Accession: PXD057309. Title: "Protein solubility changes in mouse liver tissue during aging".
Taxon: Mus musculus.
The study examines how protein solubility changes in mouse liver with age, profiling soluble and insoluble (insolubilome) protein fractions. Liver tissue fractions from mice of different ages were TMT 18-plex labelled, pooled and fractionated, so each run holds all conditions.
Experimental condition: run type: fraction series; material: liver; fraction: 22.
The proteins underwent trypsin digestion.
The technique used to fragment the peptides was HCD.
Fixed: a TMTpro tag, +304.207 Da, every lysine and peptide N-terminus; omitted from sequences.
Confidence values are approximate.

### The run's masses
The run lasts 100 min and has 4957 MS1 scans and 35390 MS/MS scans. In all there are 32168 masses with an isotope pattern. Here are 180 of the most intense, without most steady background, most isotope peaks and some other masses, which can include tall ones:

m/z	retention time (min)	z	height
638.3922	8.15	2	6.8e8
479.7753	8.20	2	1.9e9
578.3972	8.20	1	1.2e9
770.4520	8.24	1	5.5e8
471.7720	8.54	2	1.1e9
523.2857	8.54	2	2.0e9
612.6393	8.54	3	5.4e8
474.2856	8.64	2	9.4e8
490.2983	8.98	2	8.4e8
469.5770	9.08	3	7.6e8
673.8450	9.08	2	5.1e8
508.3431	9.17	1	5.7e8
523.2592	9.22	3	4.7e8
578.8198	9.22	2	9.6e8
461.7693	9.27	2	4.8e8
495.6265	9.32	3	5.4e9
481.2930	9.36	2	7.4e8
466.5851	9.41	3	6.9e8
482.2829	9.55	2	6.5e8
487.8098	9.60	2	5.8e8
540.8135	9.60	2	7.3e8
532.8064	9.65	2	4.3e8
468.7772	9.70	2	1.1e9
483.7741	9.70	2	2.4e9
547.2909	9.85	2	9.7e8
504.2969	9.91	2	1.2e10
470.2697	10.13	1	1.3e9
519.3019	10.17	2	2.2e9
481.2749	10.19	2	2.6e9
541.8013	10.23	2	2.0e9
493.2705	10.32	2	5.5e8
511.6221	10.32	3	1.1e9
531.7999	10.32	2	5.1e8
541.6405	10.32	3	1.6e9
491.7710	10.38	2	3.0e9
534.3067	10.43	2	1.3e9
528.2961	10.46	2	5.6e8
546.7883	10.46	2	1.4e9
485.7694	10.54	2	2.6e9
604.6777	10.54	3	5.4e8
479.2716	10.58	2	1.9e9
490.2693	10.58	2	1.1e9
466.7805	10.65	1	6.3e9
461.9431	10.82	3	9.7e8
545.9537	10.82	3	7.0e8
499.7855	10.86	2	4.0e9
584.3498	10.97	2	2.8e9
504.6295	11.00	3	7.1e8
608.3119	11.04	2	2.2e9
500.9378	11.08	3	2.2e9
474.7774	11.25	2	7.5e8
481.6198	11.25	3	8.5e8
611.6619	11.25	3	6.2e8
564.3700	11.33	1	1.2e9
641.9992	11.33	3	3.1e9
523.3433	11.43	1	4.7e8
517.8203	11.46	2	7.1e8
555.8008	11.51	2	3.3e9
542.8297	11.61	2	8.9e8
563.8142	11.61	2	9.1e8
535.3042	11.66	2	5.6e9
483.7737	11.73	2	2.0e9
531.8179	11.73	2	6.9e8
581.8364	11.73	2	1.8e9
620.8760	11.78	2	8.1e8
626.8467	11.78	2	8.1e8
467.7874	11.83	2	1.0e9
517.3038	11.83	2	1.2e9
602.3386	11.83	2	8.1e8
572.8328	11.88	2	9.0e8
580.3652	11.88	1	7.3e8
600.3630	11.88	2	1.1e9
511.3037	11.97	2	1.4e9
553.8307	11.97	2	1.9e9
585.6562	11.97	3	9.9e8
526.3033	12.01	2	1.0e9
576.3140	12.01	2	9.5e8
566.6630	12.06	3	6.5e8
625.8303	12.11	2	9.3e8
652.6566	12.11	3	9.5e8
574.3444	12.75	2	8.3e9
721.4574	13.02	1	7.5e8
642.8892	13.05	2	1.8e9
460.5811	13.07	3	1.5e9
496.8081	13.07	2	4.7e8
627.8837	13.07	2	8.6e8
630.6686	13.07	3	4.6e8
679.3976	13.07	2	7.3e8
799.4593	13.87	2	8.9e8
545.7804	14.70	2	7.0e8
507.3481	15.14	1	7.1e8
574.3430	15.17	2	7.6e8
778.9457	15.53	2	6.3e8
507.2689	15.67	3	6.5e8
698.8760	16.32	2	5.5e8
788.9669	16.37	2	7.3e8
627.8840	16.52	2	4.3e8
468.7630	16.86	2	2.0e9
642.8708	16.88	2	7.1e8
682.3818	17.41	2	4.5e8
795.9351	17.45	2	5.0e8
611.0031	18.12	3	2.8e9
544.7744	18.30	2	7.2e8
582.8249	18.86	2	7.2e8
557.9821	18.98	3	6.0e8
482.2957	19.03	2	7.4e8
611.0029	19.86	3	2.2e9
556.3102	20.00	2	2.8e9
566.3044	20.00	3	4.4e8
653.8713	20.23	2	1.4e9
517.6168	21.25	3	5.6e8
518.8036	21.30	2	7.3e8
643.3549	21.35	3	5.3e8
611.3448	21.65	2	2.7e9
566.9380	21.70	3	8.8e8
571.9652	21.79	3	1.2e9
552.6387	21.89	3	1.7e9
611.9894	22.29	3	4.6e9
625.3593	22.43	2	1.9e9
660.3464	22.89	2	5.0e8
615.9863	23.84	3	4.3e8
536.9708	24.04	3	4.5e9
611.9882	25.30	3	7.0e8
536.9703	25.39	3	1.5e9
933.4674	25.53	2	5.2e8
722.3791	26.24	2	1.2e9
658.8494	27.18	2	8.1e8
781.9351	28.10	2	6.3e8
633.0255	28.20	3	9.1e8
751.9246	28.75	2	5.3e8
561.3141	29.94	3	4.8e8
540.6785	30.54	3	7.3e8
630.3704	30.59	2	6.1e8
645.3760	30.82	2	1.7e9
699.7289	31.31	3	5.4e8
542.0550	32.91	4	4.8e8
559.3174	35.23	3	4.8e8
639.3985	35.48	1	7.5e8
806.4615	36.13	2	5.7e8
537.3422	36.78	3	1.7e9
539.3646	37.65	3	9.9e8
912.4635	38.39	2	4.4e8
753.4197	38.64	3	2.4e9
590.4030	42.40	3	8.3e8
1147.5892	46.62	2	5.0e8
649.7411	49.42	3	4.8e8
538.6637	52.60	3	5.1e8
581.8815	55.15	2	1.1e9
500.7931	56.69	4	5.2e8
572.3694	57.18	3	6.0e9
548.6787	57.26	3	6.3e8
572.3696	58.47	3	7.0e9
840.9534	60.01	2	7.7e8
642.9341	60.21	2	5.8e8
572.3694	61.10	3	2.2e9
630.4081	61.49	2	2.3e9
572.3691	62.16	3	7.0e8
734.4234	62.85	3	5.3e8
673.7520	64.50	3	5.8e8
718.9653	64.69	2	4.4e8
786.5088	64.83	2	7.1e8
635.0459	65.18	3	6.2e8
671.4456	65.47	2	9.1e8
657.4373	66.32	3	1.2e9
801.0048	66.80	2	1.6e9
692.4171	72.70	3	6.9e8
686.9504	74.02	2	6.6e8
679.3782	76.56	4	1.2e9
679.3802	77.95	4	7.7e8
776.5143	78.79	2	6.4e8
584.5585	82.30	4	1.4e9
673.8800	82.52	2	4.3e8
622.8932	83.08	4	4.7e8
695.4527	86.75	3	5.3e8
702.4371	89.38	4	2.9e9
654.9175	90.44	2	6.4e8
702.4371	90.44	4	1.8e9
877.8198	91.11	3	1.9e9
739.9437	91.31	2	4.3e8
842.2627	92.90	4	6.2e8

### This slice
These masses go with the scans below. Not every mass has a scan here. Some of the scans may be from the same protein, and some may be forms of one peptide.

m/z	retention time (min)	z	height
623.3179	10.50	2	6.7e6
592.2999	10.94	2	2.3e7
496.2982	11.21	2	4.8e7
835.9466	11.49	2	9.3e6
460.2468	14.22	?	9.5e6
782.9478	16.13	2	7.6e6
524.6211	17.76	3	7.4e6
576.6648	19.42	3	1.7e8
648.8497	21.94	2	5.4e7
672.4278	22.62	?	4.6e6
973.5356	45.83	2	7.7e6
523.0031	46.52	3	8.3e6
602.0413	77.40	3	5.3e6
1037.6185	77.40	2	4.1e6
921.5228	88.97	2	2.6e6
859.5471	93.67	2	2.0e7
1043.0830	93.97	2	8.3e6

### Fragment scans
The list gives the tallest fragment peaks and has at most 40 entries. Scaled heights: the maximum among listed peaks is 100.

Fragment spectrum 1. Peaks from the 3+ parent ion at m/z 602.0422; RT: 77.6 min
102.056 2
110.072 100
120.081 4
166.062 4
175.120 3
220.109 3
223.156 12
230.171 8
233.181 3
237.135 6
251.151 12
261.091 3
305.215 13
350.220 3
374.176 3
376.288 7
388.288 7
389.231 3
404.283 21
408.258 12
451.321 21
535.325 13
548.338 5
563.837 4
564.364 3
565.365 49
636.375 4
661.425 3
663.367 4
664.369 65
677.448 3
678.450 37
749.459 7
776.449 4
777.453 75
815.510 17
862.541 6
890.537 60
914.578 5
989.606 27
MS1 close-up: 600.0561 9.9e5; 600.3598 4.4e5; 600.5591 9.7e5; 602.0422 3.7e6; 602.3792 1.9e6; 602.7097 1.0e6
Putative peptide: VMELLVHLNK
Probability: 99%
Alternative assignments: -
Peak annotations: 102.056: imm E | 110.072: imm H | 223.156: int HL-CO | 237.135: int VH | 251.151: int HL | 261.091: int ME | 305.215: whole tag | 350.220: int LVH | 374.176: int MEL | 376.288: a1 | 404.283: b1 | 408.258: y4++ | 451.321: y1 | 535.325: b2 | 548.338: y2-NH3 | 563.837: b7++ | 565.365: y2 | 636.375: a3 | 661.425: y3-NH3 | 664.369: b3 | 678.450: y3 | 749.459: a4 | 777.453: b4 | 815.510: y4 | 862.541: a5 | 890.537: b5 | 914.578: y5 | 989.606: b6

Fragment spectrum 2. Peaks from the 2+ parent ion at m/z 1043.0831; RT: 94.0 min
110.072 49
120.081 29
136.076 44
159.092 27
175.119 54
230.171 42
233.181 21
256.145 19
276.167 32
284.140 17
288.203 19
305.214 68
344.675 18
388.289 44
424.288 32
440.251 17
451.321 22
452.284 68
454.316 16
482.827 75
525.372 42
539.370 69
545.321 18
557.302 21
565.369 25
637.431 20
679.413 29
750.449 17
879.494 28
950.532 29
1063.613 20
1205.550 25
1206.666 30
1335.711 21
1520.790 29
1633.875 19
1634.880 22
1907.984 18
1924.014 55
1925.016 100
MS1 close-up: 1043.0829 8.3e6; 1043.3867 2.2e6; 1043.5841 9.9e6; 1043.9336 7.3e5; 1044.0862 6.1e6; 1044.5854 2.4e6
Putative peptide: FLNAEALQSYVAWLR
Probability: 99%
Alternative assignments: -
Peak annotations: 120.081: imm F | 136.076: imm Y | 159.092: imm W | 175.119: y1 | 288.203: y2 | 305.214: whole tag | 424.288: a1 | 452.284: b1 | 545.321: y4 | 565.369: b2 | 679.413: b3 | 750.449: b4 | 879.494: b5 | 950.532: b6 | 1063.613: b7 | 1206.666: y10 | 1335.711: y11 | 1520.790: y13 | 1633.875: y14 | 1634.880: y14 13C

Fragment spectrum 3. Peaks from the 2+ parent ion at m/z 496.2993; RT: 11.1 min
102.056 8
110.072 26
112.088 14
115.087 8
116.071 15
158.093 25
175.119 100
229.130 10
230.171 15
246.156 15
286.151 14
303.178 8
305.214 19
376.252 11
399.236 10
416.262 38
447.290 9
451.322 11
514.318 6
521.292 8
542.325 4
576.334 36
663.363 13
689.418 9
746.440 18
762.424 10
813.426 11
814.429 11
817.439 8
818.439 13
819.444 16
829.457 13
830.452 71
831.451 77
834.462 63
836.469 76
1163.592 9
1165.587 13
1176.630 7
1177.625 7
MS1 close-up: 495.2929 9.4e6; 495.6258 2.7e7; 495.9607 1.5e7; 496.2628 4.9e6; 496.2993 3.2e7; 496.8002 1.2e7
Putative peptide: AAELGAR
Probability: 99%
Alternative assignments: -
Peak annotations: 102.056: imm E | 112.088: imm R-NH3 | 158.093: y1-NH3 | 175.119: y1 | 229.130: y2-NH3 | 246.156: y2 | 286.151: y3-NH3 | 303.178: y3 | 305.214: whole tag | 376.252: b1 | 399.236: y4-NH3 | 416.262: y4 | 447.290: b2 | 576.334: b3 | 689.418: b4 | 746.440: b5

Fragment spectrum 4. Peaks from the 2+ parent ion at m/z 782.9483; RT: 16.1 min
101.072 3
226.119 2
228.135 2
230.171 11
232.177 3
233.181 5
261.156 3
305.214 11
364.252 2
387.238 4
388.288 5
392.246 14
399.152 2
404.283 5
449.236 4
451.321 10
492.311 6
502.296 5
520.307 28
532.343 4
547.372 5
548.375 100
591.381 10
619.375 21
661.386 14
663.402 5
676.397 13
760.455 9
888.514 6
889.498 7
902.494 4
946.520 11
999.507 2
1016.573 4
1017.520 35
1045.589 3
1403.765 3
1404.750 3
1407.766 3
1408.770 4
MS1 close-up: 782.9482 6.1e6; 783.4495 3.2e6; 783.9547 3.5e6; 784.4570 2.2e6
Putative peptide: SQVGPEDPK
Probability: 99%
Alternative assignments: -
Peak annotations: 101.072: imm Q | 228.135: int QV | 305.214: whole tag | 364.252: a1 | 392.246: b1 | 399.152: int GPED | 451.321: y1 | 492.311: a2 | 502.296: b2-H2O | 520.307: b2 | 548.375: y2 | 591.381: a3 | 619.375: b3 | 663.402: y3 | 676.397: b4 | 889.498: y5 | 902.494: b6 | 946.520: y6 | 999.507: b7-H2O | 1017.520: b7 | 1045.589: y7

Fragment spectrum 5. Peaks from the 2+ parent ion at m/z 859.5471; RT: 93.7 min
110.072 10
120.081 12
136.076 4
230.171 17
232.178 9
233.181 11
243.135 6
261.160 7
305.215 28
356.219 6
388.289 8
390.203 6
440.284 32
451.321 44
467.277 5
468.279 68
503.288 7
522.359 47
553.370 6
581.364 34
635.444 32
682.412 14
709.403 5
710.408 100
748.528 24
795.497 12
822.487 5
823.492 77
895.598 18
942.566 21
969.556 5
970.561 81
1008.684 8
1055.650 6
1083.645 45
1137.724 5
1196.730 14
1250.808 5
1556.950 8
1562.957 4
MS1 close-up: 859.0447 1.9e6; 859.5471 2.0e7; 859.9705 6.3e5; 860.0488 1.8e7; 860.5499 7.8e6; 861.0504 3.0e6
Putative peptide: YLELFLLAK
Probability: 99%
Alternative assignments: -
Peak annotations: 120.081: imm F | 136.076: imm Y | 243.135: int LE | 261.160: int LF | 305.215: whole tag | 356.219: int LEL | 390.203: int ELF | 440.284: a1 | 451.321: y1 | 468.279: b1 | 503.288: int LELF | 522.359: y2 | 553.370: a2 | 581.364: b2 | 635.444: y3 | 682.412: a3 | 710.408: b3 | 748.528: y4 | 795.497: a4 | 823.492: b4 | 895.598: y5 | 942.566: a5 | 970.561: b5 | 1008.684: y6 | 1055.650: a6 | 1083.645: b6 | 1137.724: y7 | 1196.730: b7 | 1250.808: y8

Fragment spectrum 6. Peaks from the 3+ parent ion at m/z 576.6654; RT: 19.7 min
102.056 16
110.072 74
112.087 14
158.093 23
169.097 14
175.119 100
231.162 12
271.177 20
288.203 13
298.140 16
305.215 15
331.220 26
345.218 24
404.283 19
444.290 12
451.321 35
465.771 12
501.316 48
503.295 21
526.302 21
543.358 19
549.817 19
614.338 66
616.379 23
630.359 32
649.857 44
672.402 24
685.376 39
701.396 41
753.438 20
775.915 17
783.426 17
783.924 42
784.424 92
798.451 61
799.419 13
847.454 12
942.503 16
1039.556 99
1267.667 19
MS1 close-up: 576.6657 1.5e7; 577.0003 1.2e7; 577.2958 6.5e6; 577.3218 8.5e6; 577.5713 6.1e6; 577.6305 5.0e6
Putative peptide: RVEPGSPAEAAALR
Probability: 99%
Alternative assignments: -
Peak annotations: 102.056: imm E | 112.087: imm R-NH3 | 158.093: y1-NH3 | 169.097: int PA | 175.119: y1 | 231.162: b1++ | 271.177: y2-NH3 | 288.203: y2 | 298.140: int PAE | 305.215: whole tag | 345.218: b3++ | 465.771: b6++ | 501.316: y5 | 543.358: b2-NH3 | 549.817: b8++ | 614.338: b9++ | 630.359: y6 | 649.857: b10++ | 672.402: b3-NH3 | 685.376: b11++ | 701.396: y7 | 798.451: y8 | 942.503: y10 | 1039.556: y11 | 1267.667: y13

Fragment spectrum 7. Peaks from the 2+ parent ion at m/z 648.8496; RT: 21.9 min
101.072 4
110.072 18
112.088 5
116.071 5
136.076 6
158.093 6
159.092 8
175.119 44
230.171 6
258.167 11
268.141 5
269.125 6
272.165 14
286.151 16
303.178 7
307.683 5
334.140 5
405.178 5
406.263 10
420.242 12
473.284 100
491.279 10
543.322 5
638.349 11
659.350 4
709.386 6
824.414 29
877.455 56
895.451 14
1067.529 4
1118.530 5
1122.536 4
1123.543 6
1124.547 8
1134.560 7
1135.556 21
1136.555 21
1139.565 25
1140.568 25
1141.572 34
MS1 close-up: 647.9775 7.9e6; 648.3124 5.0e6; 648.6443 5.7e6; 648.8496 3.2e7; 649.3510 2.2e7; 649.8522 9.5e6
Putative peptide: DAFADAVQR
Probability: 99%
Alternative assignments: -
Peak annotations: 101.072: imm Q | 112.088: imm R-NH3 | 158.093: y1-NH3 | 175.119: y1 | 286.151: y2-NH3 | 303.178: y2 | 334.140: int FAD | 405.178: int AFAD | 420.242: b1 | 473.284: y4 | 491.279: b2 | 638.349: b3 | 659.350: y6 | 709.386: b4 | 824.414: b5 | 877.455: y8 | 895.451: b6

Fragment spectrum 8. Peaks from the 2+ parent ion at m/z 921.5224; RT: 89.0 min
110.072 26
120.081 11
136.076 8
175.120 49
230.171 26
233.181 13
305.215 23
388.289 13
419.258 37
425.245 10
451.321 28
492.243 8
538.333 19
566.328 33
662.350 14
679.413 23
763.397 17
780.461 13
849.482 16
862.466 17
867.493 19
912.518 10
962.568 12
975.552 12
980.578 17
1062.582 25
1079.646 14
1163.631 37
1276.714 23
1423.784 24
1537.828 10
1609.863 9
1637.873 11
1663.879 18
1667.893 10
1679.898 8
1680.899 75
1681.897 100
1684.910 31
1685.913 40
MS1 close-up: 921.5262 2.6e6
Putative peptide: NFLTSLVTGLSTER
Probability: 99%
Alternative assignments: -
Peak annotations: 120.081: imm F | 175.120: y1 | 305.215: whole tag | 419.258: b1 | 492.243: y4 | 538.333: a2 | 566.328: b2 | 662.350: y6 | 679.413: b3 | 763.397: y7 | 780.461: b4 | 849.482: b5-H2O | 862.466: y8 | 867.493: b5 | 912.518: prec-H2O++ | 962.568: b6-H2O | 975.552: y9 | 980.578: b6 | 1062.582: y10 | 1079.646: b7 | 1163.631: y11 | 1276.714: y12 | 1423.784: y13

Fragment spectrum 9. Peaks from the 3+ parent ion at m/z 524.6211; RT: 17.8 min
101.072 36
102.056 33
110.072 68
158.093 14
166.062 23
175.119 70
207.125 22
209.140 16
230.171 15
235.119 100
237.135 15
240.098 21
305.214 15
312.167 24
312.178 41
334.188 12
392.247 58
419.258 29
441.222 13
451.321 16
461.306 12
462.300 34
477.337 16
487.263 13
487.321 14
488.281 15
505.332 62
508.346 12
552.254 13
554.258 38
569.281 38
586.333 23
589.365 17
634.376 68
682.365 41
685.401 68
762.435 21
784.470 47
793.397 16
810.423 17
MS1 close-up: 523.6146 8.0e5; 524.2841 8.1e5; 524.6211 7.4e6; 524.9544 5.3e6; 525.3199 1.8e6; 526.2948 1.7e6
Putative peptide: SLEQQLQEHR
Probability: 99%
Alternative assignments: -
Peak annotations: 101.072: imm Q | 102.056: imm E | 110.072: imm H | 158.093: y1-NH3 | 175.119: y1 | 305.214: whole tag | 312.178: y2 | 392.247: b1 | 441.222: y3 | 477.337: a2 | 487.321: b2-H2O | 505.332: b2 | 552.254: y4-NH3 | 569.281: y4 | 634.376: b3 | 682.365: y5 | 762.435: b4 | 793.397: y6-NH3 | 810.423: y6

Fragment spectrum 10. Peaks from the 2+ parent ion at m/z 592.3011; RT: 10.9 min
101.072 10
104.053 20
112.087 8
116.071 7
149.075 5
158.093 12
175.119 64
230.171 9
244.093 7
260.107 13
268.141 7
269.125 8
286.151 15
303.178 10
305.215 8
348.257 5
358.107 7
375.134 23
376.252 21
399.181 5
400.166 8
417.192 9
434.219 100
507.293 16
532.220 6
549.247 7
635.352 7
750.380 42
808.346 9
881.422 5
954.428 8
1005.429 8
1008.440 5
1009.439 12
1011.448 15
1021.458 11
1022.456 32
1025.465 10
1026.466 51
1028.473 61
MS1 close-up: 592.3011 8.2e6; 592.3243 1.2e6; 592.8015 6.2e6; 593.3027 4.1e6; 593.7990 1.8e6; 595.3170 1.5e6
Putative peptide: AMQDMQR
Probability: 99%
Alternative assignments: -
Peak annotations: 101.072: imm Q | 104.053: imm M | 112.087: imm R-NH3 | 158.093: y1-NH3 | 175.119: y1 | 244.093: int QD | 260.107: int MQ | 286.151: y2-NH3 | 303.178: y2 | 305.215: whole tag | 348.257: a1 | 375.134: int MQD | 376.252: b1 | 417.192: y3-NH3 | 434.219: y3 | 507.293: b2 | 532.220: y4-NH3 | 549.247: y4 | 635.352: b3 | 750.380: b4 | 808.346: y6 | 881.422: b5

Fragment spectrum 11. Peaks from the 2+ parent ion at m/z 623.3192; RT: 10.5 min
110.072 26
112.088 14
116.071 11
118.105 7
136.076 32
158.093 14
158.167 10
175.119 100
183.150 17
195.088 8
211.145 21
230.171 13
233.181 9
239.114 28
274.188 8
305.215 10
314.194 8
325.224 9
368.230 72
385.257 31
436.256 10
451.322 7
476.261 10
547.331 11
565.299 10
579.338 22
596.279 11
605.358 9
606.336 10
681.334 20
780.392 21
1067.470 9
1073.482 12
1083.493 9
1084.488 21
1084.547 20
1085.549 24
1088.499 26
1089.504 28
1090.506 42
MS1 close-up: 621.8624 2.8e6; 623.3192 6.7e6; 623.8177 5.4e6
Putative peptide: METNYQR
Probability: 98%
Alternative assignments: -
Peak annotations: 112.088: imm R-NH3 | 136.076: imm Y | 158.093: y1-NH3 | 175.119: y1 | 305.215: whole tag | 436.256: b1 | 565.299: b2 | 681.334: y5 | 780.392: b4

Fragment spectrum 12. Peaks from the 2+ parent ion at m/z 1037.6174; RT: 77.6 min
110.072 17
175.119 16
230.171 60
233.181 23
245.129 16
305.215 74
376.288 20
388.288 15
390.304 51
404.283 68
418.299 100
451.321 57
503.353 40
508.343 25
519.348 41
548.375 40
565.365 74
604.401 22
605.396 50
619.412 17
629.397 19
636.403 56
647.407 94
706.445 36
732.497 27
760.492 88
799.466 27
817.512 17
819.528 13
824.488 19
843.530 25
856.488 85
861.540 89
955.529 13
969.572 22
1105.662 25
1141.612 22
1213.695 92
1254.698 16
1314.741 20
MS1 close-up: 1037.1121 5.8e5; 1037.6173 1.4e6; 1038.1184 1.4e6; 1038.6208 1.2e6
Putative peptide: ITQLTPFIGYAGGK
Probability: 99%
Alternative assignments: -
Peak annotations: 245.129: int PF | 305.215: whole tag | 390.304: a1 | 418.299: b1 | 451.321: y1 | 508.343: y2 | 519.348: b2 | 565.365: y3 | 619.412: a3 | 629.397: b3-H2O | 636.403: y4 | 647.407: b3 | 732.497: a4 | 760.492: b4 | 799.466: y5 | 843.530: b5-H2O | 856.488: y6 | 861.540: b5 | 969.572: y7 | 1105.662: b7 | 1213.695: y9 | 1314.741: y10

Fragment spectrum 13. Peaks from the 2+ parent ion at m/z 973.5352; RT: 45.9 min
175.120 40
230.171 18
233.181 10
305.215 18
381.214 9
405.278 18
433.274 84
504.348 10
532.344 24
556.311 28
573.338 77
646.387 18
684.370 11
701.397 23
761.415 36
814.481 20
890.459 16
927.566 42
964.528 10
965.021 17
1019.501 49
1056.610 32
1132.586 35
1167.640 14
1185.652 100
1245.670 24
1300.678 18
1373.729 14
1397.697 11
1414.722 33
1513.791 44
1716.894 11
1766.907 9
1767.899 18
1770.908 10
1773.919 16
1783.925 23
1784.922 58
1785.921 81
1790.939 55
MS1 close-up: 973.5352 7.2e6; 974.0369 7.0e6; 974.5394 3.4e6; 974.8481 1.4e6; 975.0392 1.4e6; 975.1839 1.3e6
Putative peptide: QVNDEELLQPSLTR
Probability: 99%
Alternative assignments: -
Peak annotations: 175.120: y1 | 305.215: whole tag | 405.278: a1 | 433.274: b1 | 504.348: a2 | 532.344: b2 | 556.311: y5-NH3 | 573.338: y5 | 646.387: b3 | 684.370: y6-NH3 | 701.397: y6 | 761.415: b4 | 814.481: y7 | 890.459: b5 | 927.566: y8 | 964.528: prec-H2O++ | 965.021: prec-NH3++ | 1019.501: b6 | 1056.610: y9 | 1132.586: b7 | 1167.640: y10-H2O | 1185.652: y10 | 1245.670: b8 | 1300.678: y11 | 1373.729: b9 | 1397.697: y12-NH3 | 1414.722: y12 | 1513.791: y13

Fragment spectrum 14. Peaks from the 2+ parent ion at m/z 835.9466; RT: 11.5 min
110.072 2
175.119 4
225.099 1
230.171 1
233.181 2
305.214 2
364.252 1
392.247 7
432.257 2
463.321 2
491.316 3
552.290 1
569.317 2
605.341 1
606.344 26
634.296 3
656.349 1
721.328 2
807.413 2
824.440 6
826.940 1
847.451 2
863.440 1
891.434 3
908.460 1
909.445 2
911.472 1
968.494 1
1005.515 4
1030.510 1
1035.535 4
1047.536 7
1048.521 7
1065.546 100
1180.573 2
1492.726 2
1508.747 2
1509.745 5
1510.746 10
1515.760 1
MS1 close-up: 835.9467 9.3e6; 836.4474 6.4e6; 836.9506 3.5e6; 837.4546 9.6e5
Putative peptide: SVDPGSPASHSGLR
Probability: 99%
Alternative assignments: -
Peak annotations: 110.072: imm H | 175.119: y1 | 225.099: int SH | 305.214: whole tag | 364.252: a1 | 392.247: b1 | 432.257: y4 | 463.321: a2 | 491.316: b2 | 552.290: y5-NH3 | 569.317: y5 | 606.344: b3 | 656.349: y6 | 807.413: y8-NH3 | 824.440: y8 | 826.940: prec-H2O++ | 847.451: b6 | 911.472: y9 | 968.494: y10 | 1047.536: y11-H2O | 1048.521: y11-NH3 | 1065.546: y11 | 1180.573: y12

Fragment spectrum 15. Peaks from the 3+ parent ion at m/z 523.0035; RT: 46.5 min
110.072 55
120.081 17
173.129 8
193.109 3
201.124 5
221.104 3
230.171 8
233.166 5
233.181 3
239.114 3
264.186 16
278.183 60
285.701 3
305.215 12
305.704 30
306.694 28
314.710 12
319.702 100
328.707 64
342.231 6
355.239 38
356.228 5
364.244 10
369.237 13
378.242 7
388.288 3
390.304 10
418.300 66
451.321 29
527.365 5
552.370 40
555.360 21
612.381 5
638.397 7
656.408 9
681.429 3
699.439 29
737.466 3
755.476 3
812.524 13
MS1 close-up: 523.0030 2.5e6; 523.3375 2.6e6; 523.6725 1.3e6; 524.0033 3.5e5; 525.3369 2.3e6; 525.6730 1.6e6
Putative peptide: LHTVLFTK
Probability: 99%
Alternative assignments: -
Peak annotations: 110.072: imm H | 120.081: imm F | 173.129: int TV-CO | 201.124: int TV | 221.104: int HT-H2O | 239.114: int HT | 278.183: b2++ | 305.215: whole tag | 319.702: b3-H2O++ | 328.707: b3++ | 369.237: b4-H2O++ | 378.242: b4++ | 390.304: a1 | 418.300: b1 | 451.321: y1 | 527.365: a2 | 552.370: y2 | 555.360: b2 | 638.397: b3-H2O | 656.408: b3 | 681.429: y3-H2O | 699.439: y3 | 737.466: b4-H2O | 755.476: b4 | 812.524: y4

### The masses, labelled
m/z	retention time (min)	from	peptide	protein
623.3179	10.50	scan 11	METNYQR	Elp1
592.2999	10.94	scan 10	AMQDMQR	Ogfr
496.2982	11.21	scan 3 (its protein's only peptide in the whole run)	AAELGAR	Gsr (rests on one peptide)
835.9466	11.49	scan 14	SVDPGSPASHSGLR	Nherf2
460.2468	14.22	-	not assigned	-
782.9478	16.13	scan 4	SQVGPEDPK	Ogfr
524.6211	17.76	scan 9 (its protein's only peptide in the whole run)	SLEQQLQEHR	Sik2 (rests on one peptide)
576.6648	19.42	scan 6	RVEPGSPAEAAALR	Nherf2
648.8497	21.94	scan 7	DAFADAVQR	Khsrp
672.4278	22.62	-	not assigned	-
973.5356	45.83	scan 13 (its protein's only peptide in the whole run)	QVNDEELLQPSLTR	Stx17 (rests on one peptide)
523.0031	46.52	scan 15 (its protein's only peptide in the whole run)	LHTVLFTK	Prex1 (rests on one peptide)
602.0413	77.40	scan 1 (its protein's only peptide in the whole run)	VMELLVHLNK	Ecpas (rests on one peptide)
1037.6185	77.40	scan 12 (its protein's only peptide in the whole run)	ITQLTPFIGYAGGK	Slc27a2 (rests on one peptide)
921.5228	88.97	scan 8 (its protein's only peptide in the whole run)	NFLTSLVTGLSTER	Ltn1 (rests on one peptide)
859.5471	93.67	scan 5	YLELFLLAK	Mybbp1a
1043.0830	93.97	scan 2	FLNAEALQSYVAWLR	Mybbp1a

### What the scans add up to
- Scans 2 and 5: 2 peptides of Myb-binding protein 1A (Mybbp1a, Q7TPV4). These scans cover residues 212-220 and 395-409 of its 1344 residues.
- Scans 4 and 10: 2 peptides of Opioid growth factor receptor (Ogfr, Q99PG2). These scans cover residues 58-64 and 473-481 of its 633 residues.
- Scans 6 and 14: 2 peptides of Na(+)/H(+) exchange regulatory cofactor NHE-RF2 (Nherf2, Q9JHL1). These scans cover residues 38-51 and 178-191 of its 337 residues.